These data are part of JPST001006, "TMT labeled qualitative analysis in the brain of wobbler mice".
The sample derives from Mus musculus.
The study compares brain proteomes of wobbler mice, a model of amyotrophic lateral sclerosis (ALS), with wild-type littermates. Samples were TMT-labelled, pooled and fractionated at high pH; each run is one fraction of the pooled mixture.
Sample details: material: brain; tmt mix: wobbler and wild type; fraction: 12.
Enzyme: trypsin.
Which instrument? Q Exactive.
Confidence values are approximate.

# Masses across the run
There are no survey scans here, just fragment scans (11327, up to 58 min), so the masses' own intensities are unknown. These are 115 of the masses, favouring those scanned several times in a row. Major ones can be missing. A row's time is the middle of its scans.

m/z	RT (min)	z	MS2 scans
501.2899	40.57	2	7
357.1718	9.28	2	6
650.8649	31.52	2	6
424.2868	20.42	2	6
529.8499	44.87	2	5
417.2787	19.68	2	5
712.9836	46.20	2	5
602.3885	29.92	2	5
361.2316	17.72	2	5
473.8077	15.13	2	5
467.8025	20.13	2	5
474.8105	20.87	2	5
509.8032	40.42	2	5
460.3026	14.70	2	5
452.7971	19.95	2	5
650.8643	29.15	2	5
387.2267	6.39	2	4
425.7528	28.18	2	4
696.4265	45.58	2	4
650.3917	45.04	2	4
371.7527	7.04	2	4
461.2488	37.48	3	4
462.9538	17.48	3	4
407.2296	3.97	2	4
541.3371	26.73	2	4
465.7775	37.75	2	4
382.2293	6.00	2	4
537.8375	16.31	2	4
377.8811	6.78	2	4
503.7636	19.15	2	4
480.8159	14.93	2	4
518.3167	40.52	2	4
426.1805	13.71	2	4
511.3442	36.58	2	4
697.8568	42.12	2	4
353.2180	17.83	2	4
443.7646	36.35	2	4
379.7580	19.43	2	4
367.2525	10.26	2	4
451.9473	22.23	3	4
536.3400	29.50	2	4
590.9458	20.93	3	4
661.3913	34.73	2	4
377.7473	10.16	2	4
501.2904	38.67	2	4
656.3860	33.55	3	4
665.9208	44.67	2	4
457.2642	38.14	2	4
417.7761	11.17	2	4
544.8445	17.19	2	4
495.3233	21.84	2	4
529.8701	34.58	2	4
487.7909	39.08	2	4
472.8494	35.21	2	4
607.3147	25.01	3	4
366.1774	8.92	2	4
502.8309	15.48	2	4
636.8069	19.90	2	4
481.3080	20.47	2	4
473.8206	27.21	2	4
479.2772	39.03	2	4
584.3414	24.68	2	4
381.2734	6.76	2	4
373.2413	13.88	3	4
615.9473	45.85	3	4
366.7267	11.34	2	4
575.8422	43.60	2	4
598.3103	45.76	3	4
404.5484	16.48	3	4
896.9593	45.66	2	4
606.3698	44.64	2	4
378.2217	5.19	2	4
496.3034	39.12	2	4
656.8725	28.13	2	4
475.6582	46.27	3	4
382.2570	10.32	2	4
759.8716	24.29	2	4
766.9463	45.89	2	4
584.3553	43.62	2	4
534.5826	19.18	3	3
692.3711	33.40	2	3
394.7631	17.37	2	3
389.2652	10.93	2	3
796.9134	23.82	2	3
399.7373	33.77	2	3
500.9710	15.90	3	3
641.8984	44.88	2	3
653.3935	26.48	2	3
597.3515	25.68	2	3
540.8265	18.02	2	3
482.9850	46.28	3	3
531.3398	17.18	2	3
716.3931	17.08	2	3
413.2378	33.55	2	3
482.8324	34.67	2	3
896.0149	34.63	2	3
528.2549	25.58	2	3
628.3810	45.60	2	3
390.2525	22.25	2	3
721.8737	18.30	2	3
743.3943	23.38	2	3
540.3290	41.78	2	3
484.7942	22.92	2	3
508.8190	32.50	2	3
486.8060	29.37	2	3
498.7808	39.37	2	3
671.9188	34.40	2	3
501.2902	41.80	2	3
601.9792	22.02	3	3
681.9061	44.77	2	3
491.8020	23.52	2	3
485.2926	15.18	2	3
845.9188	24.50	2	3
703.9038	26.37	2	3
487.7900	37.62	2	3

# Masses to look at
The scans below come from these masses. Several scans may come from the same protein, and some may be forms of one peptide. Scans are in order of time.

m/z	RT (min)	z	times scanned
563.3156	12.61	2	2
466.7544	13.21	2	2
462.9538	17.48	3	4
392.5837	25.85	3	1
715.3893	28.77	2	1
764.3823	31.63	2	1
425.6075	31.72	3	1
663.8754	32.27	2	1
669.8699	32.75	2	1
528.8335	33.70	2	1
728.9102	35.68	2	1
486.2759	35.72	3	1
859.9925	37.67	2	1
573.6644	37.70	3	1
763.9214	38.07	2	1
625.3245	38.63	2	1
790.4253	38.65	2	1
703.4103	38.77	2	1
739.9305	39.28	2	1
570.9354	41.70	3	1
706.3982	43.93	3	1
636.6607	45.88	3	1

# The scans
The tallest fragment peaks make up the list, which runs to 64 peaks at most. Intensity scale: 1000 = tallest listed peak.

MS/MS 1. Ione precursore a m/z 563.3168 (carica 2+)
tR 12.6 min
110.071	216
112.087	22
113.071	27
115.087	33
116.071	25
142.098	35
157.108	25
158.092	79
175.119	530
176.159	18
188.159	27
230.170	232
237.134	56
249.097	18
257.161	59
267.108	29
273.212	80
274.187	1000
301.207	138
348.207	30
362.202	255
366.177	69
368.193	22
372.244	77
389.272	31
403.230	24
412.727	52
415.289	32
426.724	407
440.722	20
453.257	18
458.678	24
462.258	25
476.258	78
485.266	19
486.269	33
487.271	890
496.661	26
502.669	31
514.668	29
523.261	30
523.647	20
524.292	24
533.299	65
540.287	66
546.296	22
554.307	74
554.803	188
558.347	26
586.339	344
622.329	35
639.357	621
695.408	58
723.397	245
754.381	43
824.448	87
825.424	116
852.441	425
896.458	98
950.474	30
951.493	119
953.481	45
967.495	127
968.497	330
Marked peaks: 175.12 (y1) | 274.19 (y2) | 403.23 (y3) | 540.29 (y4) | 639.36 (y5) | 754.38 (y6) | 825.42 (y7) | 301.21 (b1) | 372.24 (b2) | 487.27 (b3) | 586.34 (b4) | 723.40 (b5) | 362.20 (b5(2+)) | 852.44 (b6) | 426.72 (b6(2+)) | 476.26 (b7(2+)) | 157.11 (y1-H2O) | 158.09 (y1-NH3) | 257.16 (y2-NH3) | 523.26 (y4-NH3) | 622.33 (y5-NH3) | 273.21 (a1) | 558.35 (a4) | 695.41 (a5) | 824.45 (a6) | 554.31 (parent-H2O(2+)) | 554.80 (parent-NH3(2+)) | 237.13 (int. VH) | 249.10 (int. HE-H2O) | 267.11 (int. HE) | 366.18 (int. VHE) | 110.07 (immonium H) | 112.09 (immonium R-NH3) | 230.17 (intact tag)
Peptide call: [TMT6plex]-AADVHEVR (secure, 99%)

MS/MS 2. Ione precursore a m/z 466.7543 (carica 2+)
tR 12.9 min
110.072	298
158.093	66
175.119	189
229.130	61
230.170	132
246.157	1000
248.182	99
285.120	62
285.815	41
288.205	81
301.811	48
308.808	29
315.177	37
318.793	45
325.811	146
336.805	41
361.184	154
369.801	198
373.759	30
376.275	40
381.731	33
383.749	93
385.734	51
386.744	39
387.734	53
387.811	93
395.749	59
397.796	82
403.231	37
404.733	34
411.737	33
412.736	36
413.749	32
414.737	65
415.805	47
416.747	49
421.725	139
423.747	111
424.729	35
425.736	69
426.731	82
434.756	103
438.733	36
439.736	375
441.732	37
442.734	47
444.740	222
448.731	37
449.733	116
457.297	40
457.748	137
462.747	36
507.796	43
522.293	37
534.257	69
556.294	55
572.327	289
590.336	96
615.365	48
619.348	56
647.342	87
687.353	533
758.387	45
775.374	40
Marked peaks: 175.12 (y1) | 246.16 (y2) | 361.18 (y3) | 457.30 (b3) | 572.33 (b4) | 687.35 (b5) | 758.39 (b6) | 158.09 (y1-NH3) | 229.13 (y2-NH3) | 457.75 (parent-H2O(2+)) | 230.17 (intact tag)
Peptide call: [TMT6plex]-GGLDN[Deamidated]AR (probable, 95%)

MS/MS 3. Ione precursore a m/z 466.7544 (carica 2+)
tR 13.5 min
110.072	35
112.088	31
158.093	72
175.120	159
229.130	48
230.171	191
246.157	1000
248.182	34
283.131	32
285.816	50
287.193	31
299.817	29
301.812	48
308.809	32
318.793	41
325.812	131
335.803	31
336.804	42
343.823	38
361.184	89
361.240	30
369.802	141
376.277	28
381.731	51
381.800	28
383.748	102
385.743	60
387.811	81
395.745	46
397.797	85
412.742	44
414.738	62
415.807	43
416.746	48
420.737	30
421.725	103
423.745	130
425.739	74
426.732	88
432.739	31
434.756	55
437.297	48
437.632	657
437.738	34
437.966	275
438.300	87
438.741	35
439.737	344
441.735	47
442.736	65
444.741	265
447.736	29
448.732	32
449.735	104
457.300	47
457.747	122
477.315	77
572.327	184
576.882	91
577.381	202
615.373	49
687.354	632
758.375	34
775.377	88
The same precursor as scan 2. Shared peaks include scan 2's b3, b4, b5, y1, y2 and y3.
Marked peaks: 175.12 (y1) | 246.16 (y2) | 361.18 (y3) | 287.19 (b1) | 457.30 (b3) | 572.33 (b4) | 687.35 (b5) | 158.09 (y1-NH3) | 229.13 (y2-NH3) | 457.75 (parent-H2O(2+)) | 112.09 (immonium R-NH3) | 230.17 (intact tag)
Peptide call: [TMT6plex]-GGLDN[Deamidated]AR (secure, 98%)

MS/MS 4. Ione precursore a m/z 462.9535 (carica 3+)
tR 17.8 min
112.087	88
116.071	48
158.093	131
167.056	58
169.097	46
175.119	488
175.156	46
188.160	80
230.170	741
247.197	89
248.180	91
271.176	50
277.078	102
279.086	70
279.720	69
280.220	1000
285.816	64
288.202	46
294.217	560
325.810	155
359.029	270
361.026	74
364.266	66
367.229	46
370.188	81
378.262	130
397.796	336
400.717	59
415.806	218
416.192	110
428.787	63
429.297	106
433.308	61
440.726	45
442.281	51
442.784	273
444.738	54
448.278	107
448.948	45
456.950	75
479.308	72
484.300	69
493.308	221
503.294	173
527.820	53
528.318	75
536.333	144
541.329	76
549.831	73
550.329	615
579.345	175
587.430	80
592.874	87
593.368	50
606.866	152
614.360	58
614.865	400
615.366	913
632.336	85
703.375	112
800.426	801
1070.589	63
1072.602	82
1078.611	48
Marked peaks: 175.12 (y1) | 288.20 (y2) | 503.29 (y4) | 632.34 (y5) | 703.38 (y6) | 800.43 (y7) | 400.72 (y7(2+)) | 587.43 (b1) | 294.22 (b1(2+)) | 378.26 (b3(2+)) | 442.78 (b4(2+)) | 493.31 (b5(2+)) | 550.33 (b6(2+)) | 606.87 (b7(2+)) | 158.09 (y1-NH3) | 271.18 (y2-NH3) | 484.30 (b5-H2O(2+)) | 541.33 (b6-H2O(2+)) | 456.95 (parent-H2O(3+)) | 112.09 (immonium R-NH3) | 230.17 (intact tag)
Peptide call: [TMT6plex]-K[TMT6plex]PAETNLR (secure, 99%)

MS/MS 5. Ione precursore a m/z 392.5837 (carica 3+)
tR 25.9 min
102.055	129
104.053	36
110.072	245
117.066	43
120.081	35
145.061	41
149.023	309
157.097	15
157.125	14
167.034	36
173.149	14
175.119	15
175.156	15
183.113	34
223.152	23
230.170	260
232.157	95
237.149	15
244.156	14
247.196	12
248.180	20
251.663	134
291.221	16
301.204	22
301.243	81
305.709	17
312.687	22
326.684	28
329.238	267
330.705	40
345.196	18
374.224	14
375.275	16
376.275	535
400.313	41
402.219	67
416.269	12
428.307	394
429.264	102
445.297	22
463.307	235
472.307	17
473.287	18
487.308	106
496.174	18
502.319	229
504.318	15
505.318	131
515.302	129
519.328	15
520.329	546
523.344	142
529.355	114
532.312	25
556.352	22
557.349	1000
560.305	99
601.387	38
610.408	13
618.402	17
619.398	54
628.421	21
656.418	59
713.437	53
Marked peaks: 376.28 (y1) | 463.31 (y2) | 232.16 (y2(2+)) | 520.33 (y3) | 619.40 (y4) | 329.24 (b1) | 428.31 (b2) | 557.35 (b3) | 656.42 (b4) | 713.44 (b5) | 445.30 (y2-H2O) | 223.15 (y2-H2O(2+)) | 502.32 (y3-H2O) | 251.66 (y3-H2O(2+)) | 601.39 (y4-H2O) | 301.24 (a1) | 400.31 (a2) | 529.36 (a3) | 628.42 (a4) | 117.07 (int. GS-CO) | 145.06 (int. GS) | 157.10 (int. VG) | 102.06 (immonium E) | 230.17 (intact tag)
Peptide call: [TMT6plex]-VVEVGSK[TMT6plex] (secure, 99%)

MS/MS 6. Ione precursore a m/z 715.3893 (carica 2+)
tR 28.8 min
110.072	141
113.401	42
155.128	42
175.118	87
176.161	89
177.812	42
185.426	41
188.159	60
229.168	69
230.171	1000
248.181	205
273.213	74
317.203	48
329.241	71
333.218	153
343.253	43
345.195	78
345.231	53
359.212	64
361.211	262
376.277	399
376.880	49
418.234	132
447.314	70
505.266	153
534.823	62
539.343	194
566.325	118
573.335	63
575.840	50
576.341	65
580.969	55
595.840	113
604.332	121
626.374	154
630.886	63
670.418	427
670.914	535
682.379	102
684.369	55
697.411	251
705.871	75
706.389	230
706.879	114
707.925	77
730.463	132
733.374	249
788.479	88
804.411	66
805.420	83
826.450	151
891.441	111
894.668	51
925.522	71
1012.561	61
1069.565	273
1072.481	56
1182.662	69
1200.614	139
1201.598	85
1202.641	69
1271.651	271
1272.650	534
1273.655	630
Marked peaks: 376.28 (y1) | 539.34 (y2) | 626.37 (y3) | 697.41 (y4) | 826.45 (y5) | 925.52 (y6) | 1012.56 (y7) | 1069.57 (y8) | 361.21 (b1) | 418.23 (b2) | 505.27 (b3) | 604.33 (b4) | 733.37 (b5) | 804.41 (b6) | 891.44 (b7) | 333.22 (a1) | 576.34 (a4) | 706.39 (parent-H2O(2+)) | 706.88 (parent-NH3(2+)) | 230.17 (intact tag)
Peptide call: [TMT6plex]-MGSVEASYK[TMT6plex] (secure, 99%)

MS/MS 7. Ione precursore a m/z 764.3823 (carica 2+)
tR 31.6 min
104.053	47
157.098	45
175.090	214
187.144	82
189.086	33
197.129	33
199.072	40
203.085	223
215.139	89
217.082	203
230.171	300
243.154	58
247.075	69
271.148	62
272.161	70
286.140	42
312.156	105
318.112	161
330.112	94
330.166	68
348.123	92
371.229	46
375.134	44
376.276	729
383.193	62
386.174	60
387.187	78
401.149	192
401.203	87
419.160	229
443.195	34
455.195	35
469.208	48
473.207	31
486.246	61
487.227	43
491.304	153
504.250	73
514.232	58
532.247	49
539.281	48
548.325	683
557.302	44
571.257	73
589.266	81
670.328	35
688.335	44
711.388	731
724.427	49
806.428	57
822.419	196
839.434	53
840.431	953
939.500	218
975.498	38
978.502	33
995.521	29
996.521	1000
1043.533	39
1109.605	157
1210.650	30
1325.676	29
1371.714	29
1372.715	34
Marked peaks: 376.28 (y1) | 491.30 (y2) | 548.33 (y3) | 711.39 (y4) | 840.43 (y5) | 939.50 (y6) | 996.52 (y7) | 1109.61 (y8) | 1210.65 (y9) | 1325.68 (y10) | 203.09 (b2) | 318.11 (b3) | 419.16 (b4) | 532.25 (b5) | 589.27 (b6) | 688.34 (b7) | 822.42 (y5-H2O) | 978.50 (y7-H2O) | 401.15 (b4-H2O) | 514.23 (b5-H2O) | 571.26 (b6-H2O) | 670.33 (b7-H2O) | 175.09 (a2) | 504.25 (a5) | 157.10 (int. GV) | 187.14 (int. TL-CO) | 189.09 (int. DT-CO) | 197.13 (int. TL-H2O) | 199.07 (int. DT-H2O) | 215.14 (int. TL) | 217.08 (int. DT) | 247.08 (int. MD) | 272.16 (int. TLG) | 286.14 (int. GVE) | 312.16 (int. DTL-H2O) | 330.11 (int. MDT-H2O) | 330.17 (int. DTL) | 348.12 (int. MDT) | 371.23 (int. TLGV) | 387.19 (int. DTLG) | 104.05 (immonium M) | 230.17 (intact tag)
Peptide call: AMDTLGVEYGDK[TMT6plex] (secure, 99%)

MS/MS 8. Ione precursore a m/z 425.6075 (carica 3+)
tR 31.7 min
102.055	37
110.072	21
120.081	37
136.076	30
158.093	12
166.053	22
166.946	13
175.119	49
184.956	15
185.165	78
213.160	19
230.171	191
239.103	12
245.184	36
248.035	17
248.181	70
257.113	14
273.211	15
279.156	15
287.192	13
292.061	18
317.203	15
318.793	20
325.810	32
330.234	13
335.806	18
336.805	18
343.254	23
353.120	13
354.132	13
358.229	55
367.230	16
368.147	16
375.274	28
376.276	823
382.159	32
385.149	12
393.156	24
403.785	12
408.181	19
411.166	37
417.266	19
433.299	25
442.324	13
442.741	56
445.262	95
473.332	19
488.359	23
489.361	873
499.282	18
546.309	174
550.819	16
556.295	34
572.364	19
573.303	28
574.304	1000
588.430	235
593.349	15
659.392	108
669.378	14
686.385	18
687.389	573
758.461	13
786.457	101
Marked peaks: 376.28 (y1) | 489.36 (y2) | 245.18 (y2(2+)) | 588.43 (y3) | 287.19 (b1) | 358.23 (b2) | 445.26 (b3) | 574.30 (b4) | 687.39 (b5) | 786.46 (b6) | 556.30 (b4-H2O) | 669.38 (b5-H2O) | 330.23 (a2) | 417.27 (a3) | 546.31 (a4) | 659.39 (a5) | 758.46 (a6) | 185.17 (int. IV-CO) | 213.16 (int. IV) | 102.06 (immonium E) | 230.17 (intact tag)
Peptide call: [TMT6plex]-GASEIVLK[TMT6plex] (secure, 99%)

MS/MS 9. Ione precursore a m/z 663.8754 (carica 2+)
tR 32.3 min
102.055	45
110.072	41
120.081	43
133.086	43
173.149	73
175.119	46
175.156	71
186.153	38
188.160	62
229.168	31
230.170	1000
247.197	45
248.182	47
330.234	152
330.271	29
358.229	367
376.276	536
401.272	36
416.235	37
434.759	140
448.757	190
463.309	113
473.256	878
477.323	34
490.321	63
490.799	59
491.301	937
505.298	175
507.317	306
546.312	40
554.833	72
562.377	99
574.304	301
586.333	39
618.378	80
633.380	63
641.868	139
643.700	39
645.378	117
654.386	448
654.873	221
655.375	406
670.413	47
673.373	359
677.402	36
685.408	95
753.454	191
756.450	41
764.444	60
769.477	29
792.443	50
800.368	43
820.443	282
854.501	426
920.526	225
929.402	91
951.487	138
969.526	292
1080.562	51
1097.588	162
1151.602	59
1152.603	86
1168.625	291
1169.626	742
Marked peaks: 376.28 (y1) | 507.32 (y2) | 654.39 (y3) | 753.45 (y4) | 854.50 (y5) | 969.53 (y6) | 358.23 (b1) | 473.26 (b2) | 574.30 (b3) | 673.37 (b4) | 820.44 (b5) | 951.49 (b6) | 330.23 (a1) | 546.31 (a3) | 645.38 (a4) | 792.44 (a5) | 654.87 (parent-H2O(2+)) | 120.08 (immonium F) | 230.17 (intact tag)
Peptide call: [TMT6plex]-QDTVFMK[TMT6plex] (secure, 99%)

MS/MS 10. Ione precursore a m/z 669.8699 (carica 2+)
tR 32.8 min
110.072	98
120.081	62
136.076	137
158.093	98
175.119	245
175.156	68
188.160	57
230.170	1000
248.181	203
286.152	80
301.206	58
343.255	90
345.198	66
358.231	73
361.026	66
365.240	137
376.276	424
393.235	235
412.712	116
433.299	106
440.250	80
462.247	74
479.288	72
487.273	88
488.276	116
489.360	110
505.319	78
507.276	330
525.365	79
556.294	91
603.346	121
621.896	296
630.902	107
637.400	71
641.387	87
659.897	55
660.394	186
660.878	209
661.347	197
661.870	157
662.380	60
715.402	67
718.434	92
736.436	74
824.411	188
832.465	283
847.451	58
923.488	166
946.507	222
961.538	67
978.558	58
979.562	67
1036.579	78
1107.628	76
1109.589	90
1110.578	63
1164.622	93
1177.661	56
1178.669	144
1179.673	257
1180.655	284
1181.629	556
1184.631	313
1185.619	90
Marked peaks: 175.12 (y1) | 832.47 (y8) | 946.51 (y9) | 393.24 (b1) | 507.28 (b2) | 661.35 (b4) | 824.41 (b5) | 923.49 (b6) | 1164.62 (b9) | 158.09 (y1-NH3) | 286.15 (y3-NH3) | 365.24 (a1) | 136.08 (immonium Y) | 230.17 (intact tag)
Peptide call: [TMT6plex]-YNPGYVLAGR (secure, 99%)

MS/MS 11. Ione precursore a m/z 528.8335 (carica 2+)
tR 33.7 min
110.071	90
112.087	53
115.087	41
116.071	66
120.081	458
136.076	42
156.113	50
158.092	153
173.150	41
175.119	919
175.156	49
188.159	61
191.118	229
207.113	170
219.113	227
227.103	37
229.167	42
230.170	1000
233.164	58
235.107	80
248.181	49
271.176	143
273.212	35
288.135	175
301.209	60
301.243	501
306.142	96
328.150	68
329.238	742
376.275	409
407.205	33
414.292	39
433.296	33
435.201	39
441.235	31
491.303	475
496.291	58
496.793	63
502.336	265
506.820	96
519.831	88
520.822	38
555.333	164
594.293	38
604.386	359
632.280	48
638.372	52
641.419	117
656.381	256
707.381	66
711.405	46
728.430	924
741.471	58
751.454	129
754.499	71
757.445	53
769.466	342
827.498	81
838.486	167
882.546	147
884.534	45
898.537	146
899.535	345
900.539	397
Marked peaks: 175.12 (y1) | 502.34 (y4) | 728.43 (y6) | 329.24 (b1) | 555.33 (b3) | 656.38 (b4) | 769.47 (b5) | 882.55 (b6) | 158.09 (y1-NH3) | 271.18 (y2-NH3) | 711.41 (y6-NH3) | 638.37 (b4-H2O) | 751.45 (b5-H2O) | 301.24 (a1) | 741.47 (a5) | 519.83 (parent-H2O(2+)) | 227.10 (int. PE) | 328.15 (int. PET) | 441.24 (int. PETL) | 112.09 (immonium R-NH3) | 230.17 (intact tag)
Peptide call: [TMT6plex]-VPETLLR (probable, 90%)

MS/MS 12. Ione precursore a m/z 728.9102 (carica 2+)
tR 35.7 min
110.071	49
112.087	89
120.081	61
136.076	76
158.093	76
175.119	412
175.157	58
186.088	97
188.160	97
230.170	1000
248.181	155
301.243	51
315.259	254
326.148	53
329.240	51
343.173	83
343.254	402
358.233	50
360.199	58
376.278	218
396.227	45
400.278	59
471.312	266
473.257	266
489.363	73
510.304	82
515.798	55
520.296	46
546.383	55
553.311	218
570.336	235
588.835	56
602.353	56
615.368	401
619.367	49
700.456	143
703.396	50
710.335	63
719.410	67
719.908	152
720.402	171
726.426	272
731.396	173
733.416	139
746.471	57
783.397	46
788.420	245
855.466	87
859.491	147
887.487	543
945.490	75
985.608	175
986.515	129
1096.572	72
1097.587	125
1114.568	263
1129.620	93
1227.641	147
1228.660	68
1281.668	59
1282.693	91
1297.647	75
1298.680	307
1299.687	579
Marked peaks: 175.12 (y1) | 360.20 (y3) | 570.34 (y5) | 726.43 (y7) | 855.47 (y8) | 986.52 (y9) | 1114.57 (y10) | 343.25 (b1) | 471.31 (b2) | 602.35 (b3) | 731.40 (b4) | 788.42 (b5) | 887.49 (b6) | 1282.69 (b10) | 158.09 (y1-NH3) | 343.17 (y3-NH3) | 553.31 (y5-NH3) | 315.26 (a1) | 859.49 (a6) | 719.91 (parent-H2O(2+)) | 720.40 (parent-NH3(2+)) | 186.09 (int. GQ) | 396.23 (int. PLGQ) | 112.09 (immonium R-NH3) | 230.17 (intact tag)
Peptide call: [TMT6plex]-LQMEGVPLGQR (secure, 99%)

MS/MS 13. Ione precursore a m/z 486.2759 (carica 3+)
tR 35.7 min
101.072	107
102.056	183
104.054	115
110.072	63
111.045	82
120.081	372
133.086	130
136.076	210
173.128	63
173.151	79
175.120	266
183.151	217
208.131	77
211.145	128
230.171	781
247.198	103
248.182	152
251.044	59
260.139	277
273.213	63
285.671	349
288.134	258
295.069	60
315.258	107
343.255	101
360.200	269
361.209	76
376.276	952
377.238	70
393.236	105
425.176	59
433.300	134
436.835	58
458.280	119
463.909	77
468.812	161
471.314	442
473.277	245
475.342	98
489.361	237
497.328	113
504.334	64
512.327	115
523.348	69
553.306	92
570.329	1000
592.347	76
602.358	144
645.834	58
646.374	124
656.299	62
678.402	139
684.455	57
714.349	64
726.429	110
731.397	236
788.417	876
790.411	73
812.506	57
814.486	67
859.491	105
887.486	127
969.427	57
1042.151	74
The same neutral mass as scan 12, in a different charge state and at about the same time. Shared peaks include scan 12's b3, b4, b5, b6, y1, y3, y5 and y7.
Marked peaks: 175.12 (y1) | 360.20 (y3) | 473.28 (y4) | 570.33 (y5) | 285.67 (y5(2+)) | 726.43 (y7) | 343.26 (b1) | 471.31 (b2) | 602.36 (b3) | 731.40 (b4) | 788.42 (b5) | 887.49 (b6) | 553.31 (y5-NH3) | 315.26 (a1) | 859.49 (a6) | 101.07 (immonium Q) | 102.06 (immonium E) | 104.05 (immonium M) | 230.17 (intact tag)
Peptide call: [TMT6plex]-LQMEGVPLGQR (secure, 99%)

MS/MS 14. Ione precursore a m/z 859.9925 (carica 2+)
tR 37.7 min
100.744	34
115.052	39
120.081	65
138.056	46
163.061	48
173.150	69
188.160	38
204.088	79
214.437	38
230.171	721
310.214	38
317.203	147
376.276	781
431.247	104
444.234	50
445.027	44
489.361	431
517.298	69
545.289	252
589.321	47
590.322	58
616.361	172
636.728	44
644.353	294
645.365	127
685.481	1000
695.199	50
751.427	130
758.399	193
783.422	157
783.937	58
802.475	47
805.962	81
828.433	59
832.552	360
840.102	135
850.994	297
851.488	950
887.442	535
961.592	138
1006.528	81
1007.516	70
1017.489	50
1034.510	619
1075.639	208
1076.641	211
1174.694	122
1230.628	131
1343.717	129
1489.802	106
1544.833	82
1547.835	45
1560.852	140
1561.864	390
Marked peaks: 376.28 (y1) | 489.36 (y2) | 685.48 (y4) | 832.55 (y5) | 961.59 (y6) | 1075.64 (y7) | 1174.69 (y8) | 317.20 (b1) | 431.25 (b2) | 545.29 (b3) | 644.35 (b4) | 758.40 (b5) | 887.44 (b6) | 1034.51 (b7) | 1230.63 (b9) | 1343.72 (b10) | 1017.49 (b7-NH3) | 517.30 (a3) | 616.36 (a4) | 850.99 (parent-H2O(2+)) | 851.49 (parent-NH3(2+)) | 310.21 (int. PVL) | 120.08 (immonium F) | 230.17 (intact tag) | 1076.64 (y7 iso1)
Peptide call: [TMT6plex]-SNNVNEFPVLK[TMT6plex] (secure, 99%)

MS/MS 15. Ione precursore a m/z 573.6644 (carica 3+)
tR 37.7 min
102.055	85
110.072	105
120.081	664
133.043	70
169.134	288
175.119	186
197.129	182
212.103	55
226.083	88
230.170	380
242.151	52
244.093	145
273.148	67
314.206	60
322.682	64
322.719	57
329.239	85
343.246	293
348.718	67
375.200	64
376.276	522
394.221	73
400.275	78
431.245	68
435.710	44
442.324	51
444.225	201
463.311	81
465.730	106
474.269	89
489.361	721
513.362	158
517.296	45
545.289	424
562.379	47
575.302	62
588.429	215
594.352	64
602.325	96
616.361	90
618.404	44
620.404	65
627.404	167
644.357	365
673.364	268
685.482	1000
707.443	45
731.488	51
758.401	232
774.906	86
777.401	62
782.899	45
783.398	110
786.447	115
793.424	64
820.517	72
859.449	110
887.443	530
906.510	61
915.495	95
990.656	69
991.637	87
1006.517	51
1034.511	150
The same neutral mass as scan 14, at another charge and at about the same time. Recurring here: scan 14's b3, b4, b5, b6, b7, y1, y2 and y4.
Marked peaks: 376.28 (y1) | 489.36 (y2) | 588.43 (y3) | 685.48 (y4) | 343.25 (y4(2+)) | 431.25 (b2) | 545.29 (b3) | 644.36 (b4) | 758.40 (b5) | 887.44 (b6) | 1034.51 (b7) | 517.30 (a3) | 616.36 (a4) | 859.45 (a6) | 1006.52 (a7) | 169.13 (int. PV-CO) | 197.13 (int. PV) | 226.08 (int. NE-H2O) | 244.09 (int. NE) | 102.06 (immonium E) | 120.08 (immonium F) | 230.17 (intact tag)
Peptide call: [TMT6plex]-SNNVNEFPVLK[TMT6plex] (secure, 99%)

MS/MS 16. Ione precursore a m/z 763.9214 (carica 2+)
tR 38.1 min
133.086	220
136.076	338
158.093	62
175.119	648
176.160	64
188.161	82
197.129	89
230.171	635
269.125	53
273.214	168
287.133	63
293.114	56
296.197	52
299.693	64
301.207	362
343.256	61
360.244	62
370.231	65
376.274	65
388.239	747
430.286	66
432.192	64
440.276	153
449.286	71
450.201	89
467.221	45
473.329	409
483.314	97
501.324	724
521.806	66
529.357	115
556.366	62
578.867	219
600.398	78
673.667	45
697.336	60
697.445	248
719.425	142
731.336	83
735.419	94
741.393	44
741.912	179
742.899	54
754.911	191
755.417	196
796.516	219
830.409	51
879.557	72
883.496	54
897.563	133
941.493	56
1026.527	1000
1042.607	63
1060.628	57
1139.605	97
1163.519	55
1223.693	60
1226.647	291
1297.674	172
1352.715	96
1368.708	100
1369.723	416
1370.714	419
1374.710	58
Marked peaks: 175.12 (y1) | 467.22 (y3) | 731.34 (y5) | 830.41 (y6) | 1026.53 (y8) | 1139.61 (y9) | 1226.65 (y10) | 301.21 (b1) | 388.24 (b2) | 501.32 (b3) | 697.45 (b5) | 796.52 (b6) | 897.56 (b7) | 1060.63 (b8) | 1223.69 (b9) | 1352.72 (b10) | 158.09 (y1-NH3) | 287.13 (y2-NH3) | 450.20 (y3-NH3) | 370.23 (b2-H2O) | 483.31 (b3-H2O) | 879.56 (b7-H2O) | 1042.61 (b8-H2O) | 273.21 (a1) | 360.24 (a2) | 473.33 (a3) | 754.91 (parent-H2O(2+)) | 755.42 (parent-NH3(2+)) | 197.13 (int. PV) | 293.11 (int. YE) | 296.20 (int. PVV) | 136.08 (immonium Y) | 230.17 (intact tag)
Peptide call: [TMT6plex]-ASIPVVTYYER (secure, 99%)

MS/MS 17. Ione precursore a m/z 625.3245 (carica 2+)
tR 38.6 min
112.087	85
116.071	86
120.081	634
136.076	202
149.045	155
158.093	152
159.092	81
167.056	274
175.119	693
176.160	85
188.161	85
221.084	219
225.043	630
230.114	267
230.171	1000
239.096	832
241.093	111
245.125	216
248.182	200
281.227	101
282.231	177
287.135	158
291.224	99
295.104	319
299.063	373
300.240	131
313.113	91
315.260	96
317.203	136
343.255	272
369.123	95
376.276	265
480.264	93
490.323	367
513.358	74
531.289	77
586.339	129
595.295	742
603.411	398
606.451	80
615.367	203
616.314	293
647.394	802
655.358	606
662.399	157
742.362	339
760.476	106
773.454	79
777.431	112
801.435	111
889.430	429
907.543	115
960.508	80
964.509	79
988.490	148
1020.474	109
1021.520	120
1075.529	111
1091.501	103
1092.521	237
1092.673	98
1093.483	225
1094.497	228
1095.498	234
Marked peaks: 175.12 (y1) | 655.36 (y5) | 317.20 (b1) | 480.26 (b2) | 595.30 (b3) | 742.36 (b4) | 889.43 (b5) | 988.49 (b6) | 1075.53 (b7) | 158.09 (y1-NH3) | 245.13 (y2-NH3) | 960.51 (a6) | 616.31 (parent-H2O(2+)) | 112.09 (immonium R-NH3) | 120.08 (immonium F) | 136.08 (immonium Y) | 230.17 (intact tag)
Peptide call: [TMT6plex]-SYDFFVSR (secure, 99%)

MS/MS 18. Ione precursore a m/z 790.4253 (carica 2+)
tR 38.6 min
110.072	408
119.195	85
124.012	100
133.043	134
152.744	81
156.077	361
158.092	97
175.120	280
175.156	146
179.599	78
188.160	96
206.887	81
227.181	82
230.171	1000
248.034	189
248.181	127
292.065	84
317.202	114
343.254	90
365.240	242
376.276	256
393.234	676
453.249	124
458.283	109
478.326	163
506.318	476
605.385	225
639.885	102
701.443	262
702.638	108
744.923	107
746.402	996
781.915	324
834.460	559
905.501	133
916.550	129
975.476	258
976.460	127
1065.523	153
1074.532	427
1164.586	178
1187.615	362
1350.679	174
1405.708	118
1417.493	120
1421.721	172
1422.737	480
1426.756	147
Marked peaks: 175.12 (y1) | 746.40 (y7) | 975.48 (y9) | 1074.53 (y10) | 1187.62 (y11) | 393.23 (b1) | 506.32 (b2) | 605.39 (b3) | 834.46 (b5) | 905.50 (b6) | 1065.52 (b7) | 1164.59 (b8) | 1405.71 (b11) | 158.09 (y1-NH3) | 365.24 (a1) | 478.33 (a2) | 781.92 (parent-NH3(2+)) | 133.04 (immonium C(cam)) | 230.17 (intact tag)
Peptide call: [TMT6plex]-YLVNDAC[Carbamidomethyl]VLAGR (secure, 99%)

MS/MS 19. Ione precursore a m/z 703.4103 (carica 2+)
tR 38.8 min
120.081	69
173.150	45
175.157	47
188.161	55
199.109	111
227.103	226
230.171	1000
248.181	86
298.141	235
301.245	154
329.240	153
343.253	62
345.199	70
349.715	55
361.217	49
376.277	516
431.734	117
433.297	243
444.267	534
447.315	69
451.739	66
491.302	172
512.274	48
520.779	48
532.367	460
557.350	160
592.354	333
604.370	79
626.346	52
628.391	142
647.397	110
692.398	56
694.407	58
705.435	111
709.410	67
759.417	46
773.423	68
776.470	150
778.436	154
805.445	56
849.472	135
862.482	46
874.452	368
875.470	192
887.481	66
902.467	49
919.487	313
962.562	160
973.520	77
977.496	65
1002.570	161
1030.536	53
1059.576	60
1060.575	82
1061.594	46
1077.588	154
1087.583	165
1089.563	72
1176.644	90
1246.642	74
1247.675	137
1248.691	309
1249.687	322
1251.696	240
Marked peaks: 376.28 (y1) | 433.30 (y2) | 532.37 (y3) | 647.40 (y4) | 778.44 (y5) | 849.47 (y6) | 962.56 (y7) | 1077.59 (y8) | 329.24 (b1) | 444.27 (b2) | 557.35 (b3) | 628.39 (b4) | 759.42 (b5) | 874.45 (b6) | 973.52 (b7) | 1030.54 (b8) | 1059.58 (y8-H2O) | 1060.58 (y8-NH3) | 301.25 (a1) | 694.41 (parent-H2O(2+)) | 230.17 (intact tag)
Peptide call: [TMT6plex]-VN[Deamidated]LAMDVGK[TMT6plex] (secure, 99%)

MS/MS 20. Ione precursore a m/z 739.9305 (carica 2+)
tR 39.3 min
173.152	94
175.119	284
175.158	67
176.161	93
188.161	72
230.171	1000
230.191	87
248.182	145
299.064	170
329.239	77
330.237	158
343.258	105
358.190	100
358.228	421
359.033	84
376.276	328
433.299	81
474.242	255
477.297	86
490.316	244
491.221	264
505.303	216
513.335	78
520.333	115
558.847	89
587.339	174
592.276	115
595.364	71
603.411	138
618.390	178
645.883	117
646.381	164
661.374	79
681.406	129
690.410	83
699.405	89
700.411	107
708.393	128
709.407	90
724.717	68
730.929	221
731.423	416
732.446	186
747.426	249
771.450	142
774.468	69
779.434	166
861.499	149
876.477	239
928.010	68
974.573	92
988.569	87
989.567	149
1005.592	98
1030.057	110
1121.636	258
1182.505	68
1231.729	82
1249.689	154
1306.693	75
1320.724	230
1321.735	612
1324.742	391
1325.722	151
Marked peaks: 376.28 (y1) | 490.32 (y2) | 603.41 (y3) | 732.45 (y4) | 861.50 (y5) | 974.57 (y6) | 1121.64 (y7) | 358.23 (b1) | 505.30 (b2) | 618.39 (b3) | 747.43 (b4) | 876.48 (b5) | 989.57 (b6) | 330.24 (a1) | 477.30 (a2) | 730.93 (parent-H2O(2+)) | 731.42 (parent-NH3(2+)) | 230.17 (intact tag)
Peptide call: [TMT6plex]-QFLEEINK[TMT6plex] (secure, 99%)
Another precursor seems to contribute: [TMT6plex]-EDILAGMSGK[TMT6plex] (2+, m/z 739.91): 433.30 (y2) | 474.24 (b2) | 520.33 (y3) | 700.41 (b4) | 708.39 (y5) | 771.45 (b5) | 779.43 (y6)

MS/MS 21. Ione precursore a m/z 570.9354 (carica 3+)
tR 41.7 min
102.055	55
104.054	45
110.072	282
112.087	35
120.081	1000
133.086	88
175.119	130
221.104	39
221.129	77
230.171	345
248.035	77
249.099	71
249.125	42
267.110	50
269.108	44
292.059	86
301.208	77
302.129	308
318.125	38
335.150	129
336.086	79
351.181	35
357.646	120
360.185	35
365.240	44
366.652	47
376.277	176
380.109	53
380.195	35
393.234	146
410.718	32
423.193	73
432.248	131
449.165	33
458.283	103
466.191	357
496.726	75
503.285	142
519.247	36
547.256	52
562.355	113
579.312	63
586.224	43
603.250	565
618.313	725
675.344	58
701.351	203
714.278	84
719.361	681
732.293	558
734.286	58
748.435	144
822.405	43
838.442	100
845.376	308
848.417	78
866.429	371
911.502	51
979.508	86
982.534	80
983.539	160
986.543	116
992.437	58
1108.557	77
Marked peaks: 175.12 (y1) | 335.15 (y2) | 466.19 (y3) | 603.25 (y4) | 302.13 (y4(2+)) | 732.29 (y5) | 366.65 (y5(2+)) | 845.38 (y6) | 423.19 (y6(2+)) | 992.44 (y7) | 496.73 (y7(2+)) | 301.21 (b1) | 432.25 (b2) | 503.29 (b3) | 618.31 (b4) | 719.36 (b5) | 866.43 (b6) | 979.51 (b7) | 1108.56 (b8) | 318.13 (y2-NH3) | 449.17 (y3-NH3) | 586.22 (y4-NH3) | 714.28 (y5-H2O) | 357.65 (y5-H2O(2+)) | 701.35 (b5-H2O) | 848.42 (b6-H2O) | 221.13 (int. TF-CO) | 249.10 (int. EH-H2O) | 249.13 (int. TF) | 267.11 (int. EH) | 269.11 (int. HM) | 380.20 (int. LEH) | 102.06 (immonium E) | 104.05 (immonium M) | 110.07 (immonium H) | 112.09 (immonium R-NH3) | 120.08 (immonium F) | 230.17 (intact tag)
Peptide call: [TMT6plex]-AMADTFLEHMC[Carbamidomethyl]R (secure, 99%)

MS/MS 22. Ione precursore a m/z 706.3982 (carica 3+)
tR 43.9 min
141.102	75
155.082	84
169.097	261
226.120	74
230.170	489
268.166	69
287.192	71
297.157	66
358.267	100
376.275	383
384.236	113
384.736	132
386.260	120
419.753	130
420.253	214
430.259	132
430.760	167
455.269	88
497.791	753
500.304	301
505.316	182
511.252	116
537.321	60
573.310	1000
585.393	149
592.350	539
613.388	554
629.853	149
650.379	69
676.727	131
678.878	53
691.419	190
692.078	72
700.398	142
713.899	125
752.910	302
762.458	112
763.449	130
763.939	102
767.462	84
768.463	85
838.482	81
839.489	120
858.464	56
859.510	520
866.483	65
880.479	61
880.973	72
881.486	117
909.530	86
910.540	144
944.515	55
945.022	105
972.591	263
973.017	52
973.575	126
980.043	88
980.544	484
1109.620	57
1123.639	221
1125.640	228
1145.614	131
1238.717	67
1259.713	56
Marked peaks: 376.28 (y1) | 505.32 (y2) | 592.35 (y3) | 691.42 (y4) | 762.46 (y5) | 859.51 (y6) | 430.26 (y6(2+)) | 972.59 (y7) | 752.91 (y13(2+)) | 866.48 (y15(2+)) | 287.19 (b1) | 386.26 (b2) | 500.30 (b3) | 613.39 (b4) | 767.46 (b6) | 909.53 (b8) | 1145.61 (b10) | 358.27 (a2) | 585.39 (a4) | 700.40 (parent-H2O(3+)) | 226.12 (int. PGA) | 268.17 (int. LPG) | 297.16 (int. PGAA) | 230.17 (intact tag)
Peptide call: [TMT6plex]-GVNLPGAAVDLPAVSEK[TMT6plex] with a sodium ion in place of a proton (+21.982 Da); the site is not settled (probable, 90%)

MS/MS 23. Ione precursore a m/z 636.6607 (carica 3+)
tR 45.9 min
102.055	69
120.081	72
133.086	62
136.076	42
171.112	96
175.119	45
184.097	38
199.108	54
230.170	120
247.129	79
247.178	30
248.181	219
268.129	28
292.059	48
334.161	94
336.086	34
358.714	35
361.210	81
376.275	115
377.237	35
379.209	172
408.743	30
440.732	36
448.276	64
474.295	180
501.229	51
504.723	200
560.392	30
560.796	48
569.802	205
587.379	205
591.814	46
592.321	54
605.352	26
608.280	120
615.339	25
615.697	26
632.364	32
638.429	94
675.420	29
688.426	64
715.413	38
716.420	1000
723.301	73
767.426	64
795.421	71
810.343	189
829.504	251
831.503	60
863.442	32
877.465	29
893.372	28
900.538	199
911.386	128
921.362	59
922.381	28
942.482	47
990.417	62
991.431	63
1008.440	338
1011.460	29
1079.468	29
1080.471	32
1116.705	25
Marked peaks: 175.12 (y1) | 379.21 (y3) | 608.28 (y5) | 723.30 (y6) | 810.34 (y7) | 911.39 (y8) | 1008.44 (y9) | 504.72 (y9(2+)) | 1079.47 (y10) | 361.21 (b1) | 474.30 (b2) | 587.38 (b3) | 716.42 (b4) | 829.50 (b5) | 900.54 (b6) | 893.37 (y8-H2O) | 990.42 (y9-H2O) | 688.43 (a4) | 171.11 (int. PT-CO) | 199.11 (int. PT) | 102.06 (immonium E) | 120.08 (immonium F) | 230.17 (intact tag) | 1080.47 (y10 iso1)
Peptide call: [TMT6plex]-MILEIAPTSDNDFGR (secure, 99%)

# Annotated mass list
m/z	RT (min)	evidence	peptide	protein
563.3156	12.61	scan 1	[TMT6plex]-AADVHEVR	Pkm
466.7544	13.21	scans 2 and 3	[TMT6plex]-GGLDN[Deamidated]AR	Glul
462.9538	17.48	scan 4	[TMT6plex]-K[TMT6plex]PAETNLR	Glul
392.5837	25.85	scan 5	[TMT6plex]-VVEVGSK[TMT6plex]	Pkm
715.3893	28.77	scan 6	[TMT6plex]-MGSVEASYK[TMT6plex]	a variant or close relative of Pkm
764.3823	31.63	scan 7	AMDTLGVEYGDK[TMT6plex]	Gnao1
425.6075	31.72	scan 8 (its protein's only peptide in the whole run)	[TMT6plex]-GASEIVLK[TMT6plex]	Atp2b2 (rests on one peptide)
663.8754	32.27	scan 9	[TMT6plex]-QDTVFMK[TMT6plex]	Efr3b
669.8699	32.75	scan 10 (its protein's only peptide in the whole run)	[TMT6plex]-YNPGYVLAGR	Xrn1 (rests on one peptide)
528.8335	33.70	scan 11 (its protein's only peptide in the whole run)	[TMT6plex]-VPETLLR	Rem2 (rests on one peptide)
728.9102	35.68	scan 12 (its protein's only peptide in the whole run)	[TMT6plex]-LQMEGVPLGQR	Ttc38 (rests on one peptide)
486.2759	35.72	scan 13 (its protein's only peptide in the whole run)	[TMT6plex]-LQMEGVPLGQR	Ttc38 (rests on one peptide)
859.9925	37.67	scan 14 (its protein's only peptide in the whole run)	[TMT6plex]-SNNVNEFPVLK[TMT6plex]	Cse1l (rests on one peptide)
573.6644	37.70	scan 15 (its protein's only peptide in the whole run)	[TMT6plex]-SNNVNEFPVLK[TMT6plex]	Cse1l (rests on one peptide)
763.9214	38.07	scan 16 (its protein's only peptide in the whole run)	[TMT6plex]-ASIPVVTYYER	Ak5 (rests on one peptide)
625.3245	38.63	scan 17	[TMT6plex]-SYDFFVSR	Efr3b
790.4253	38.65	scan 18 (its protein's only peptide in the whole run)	[TMT6plex]-YLVNDAC[Carbamidomethyl]VLAGR	Mocs3 (rests on one peptide)
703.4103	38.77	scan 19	[TMT6plex]-VN[Deamidated]LAMDVGK[TMT6plex]	Pkm
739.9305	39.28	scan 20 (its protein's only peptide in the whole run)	[TMT6plex]-QFLEEINK[TMT6plex]	Ptpn9 (rests on one peptide)
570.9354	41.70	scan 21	[TMT6plex]-AMADTFLEHMC[Carbamidomethyl]R	Pkm
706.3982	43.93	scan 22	[TMT6plex]-GVNLPGAAVDLPAVSEK[TMT6plex] + a sodium ion in place of a proton (+21.982 Da) (site open)	Pkm
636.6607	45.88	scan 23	[TMT6plex]-MILEIAPTSDNDFGR	Ncam2

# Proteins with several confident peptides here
- Scans 1, 5, 6, 19, 21 and 22: 6 peptides of Pyruvate kinase PKM (Pkm, P52480) or of its close relatives.
- Scans 2, 3 and 4: 2 peptides of Glutamine synthetase (Glul, P15105). These scans cover residues 107-114 and 292-298 of its 373 residues.
- Scans 9 and 17: 2 peptides of Protein EFR3 homolog B (Efr3b, Q6ZQ18). These scans cover residues 138-145 and 513-519 of its 817 residues.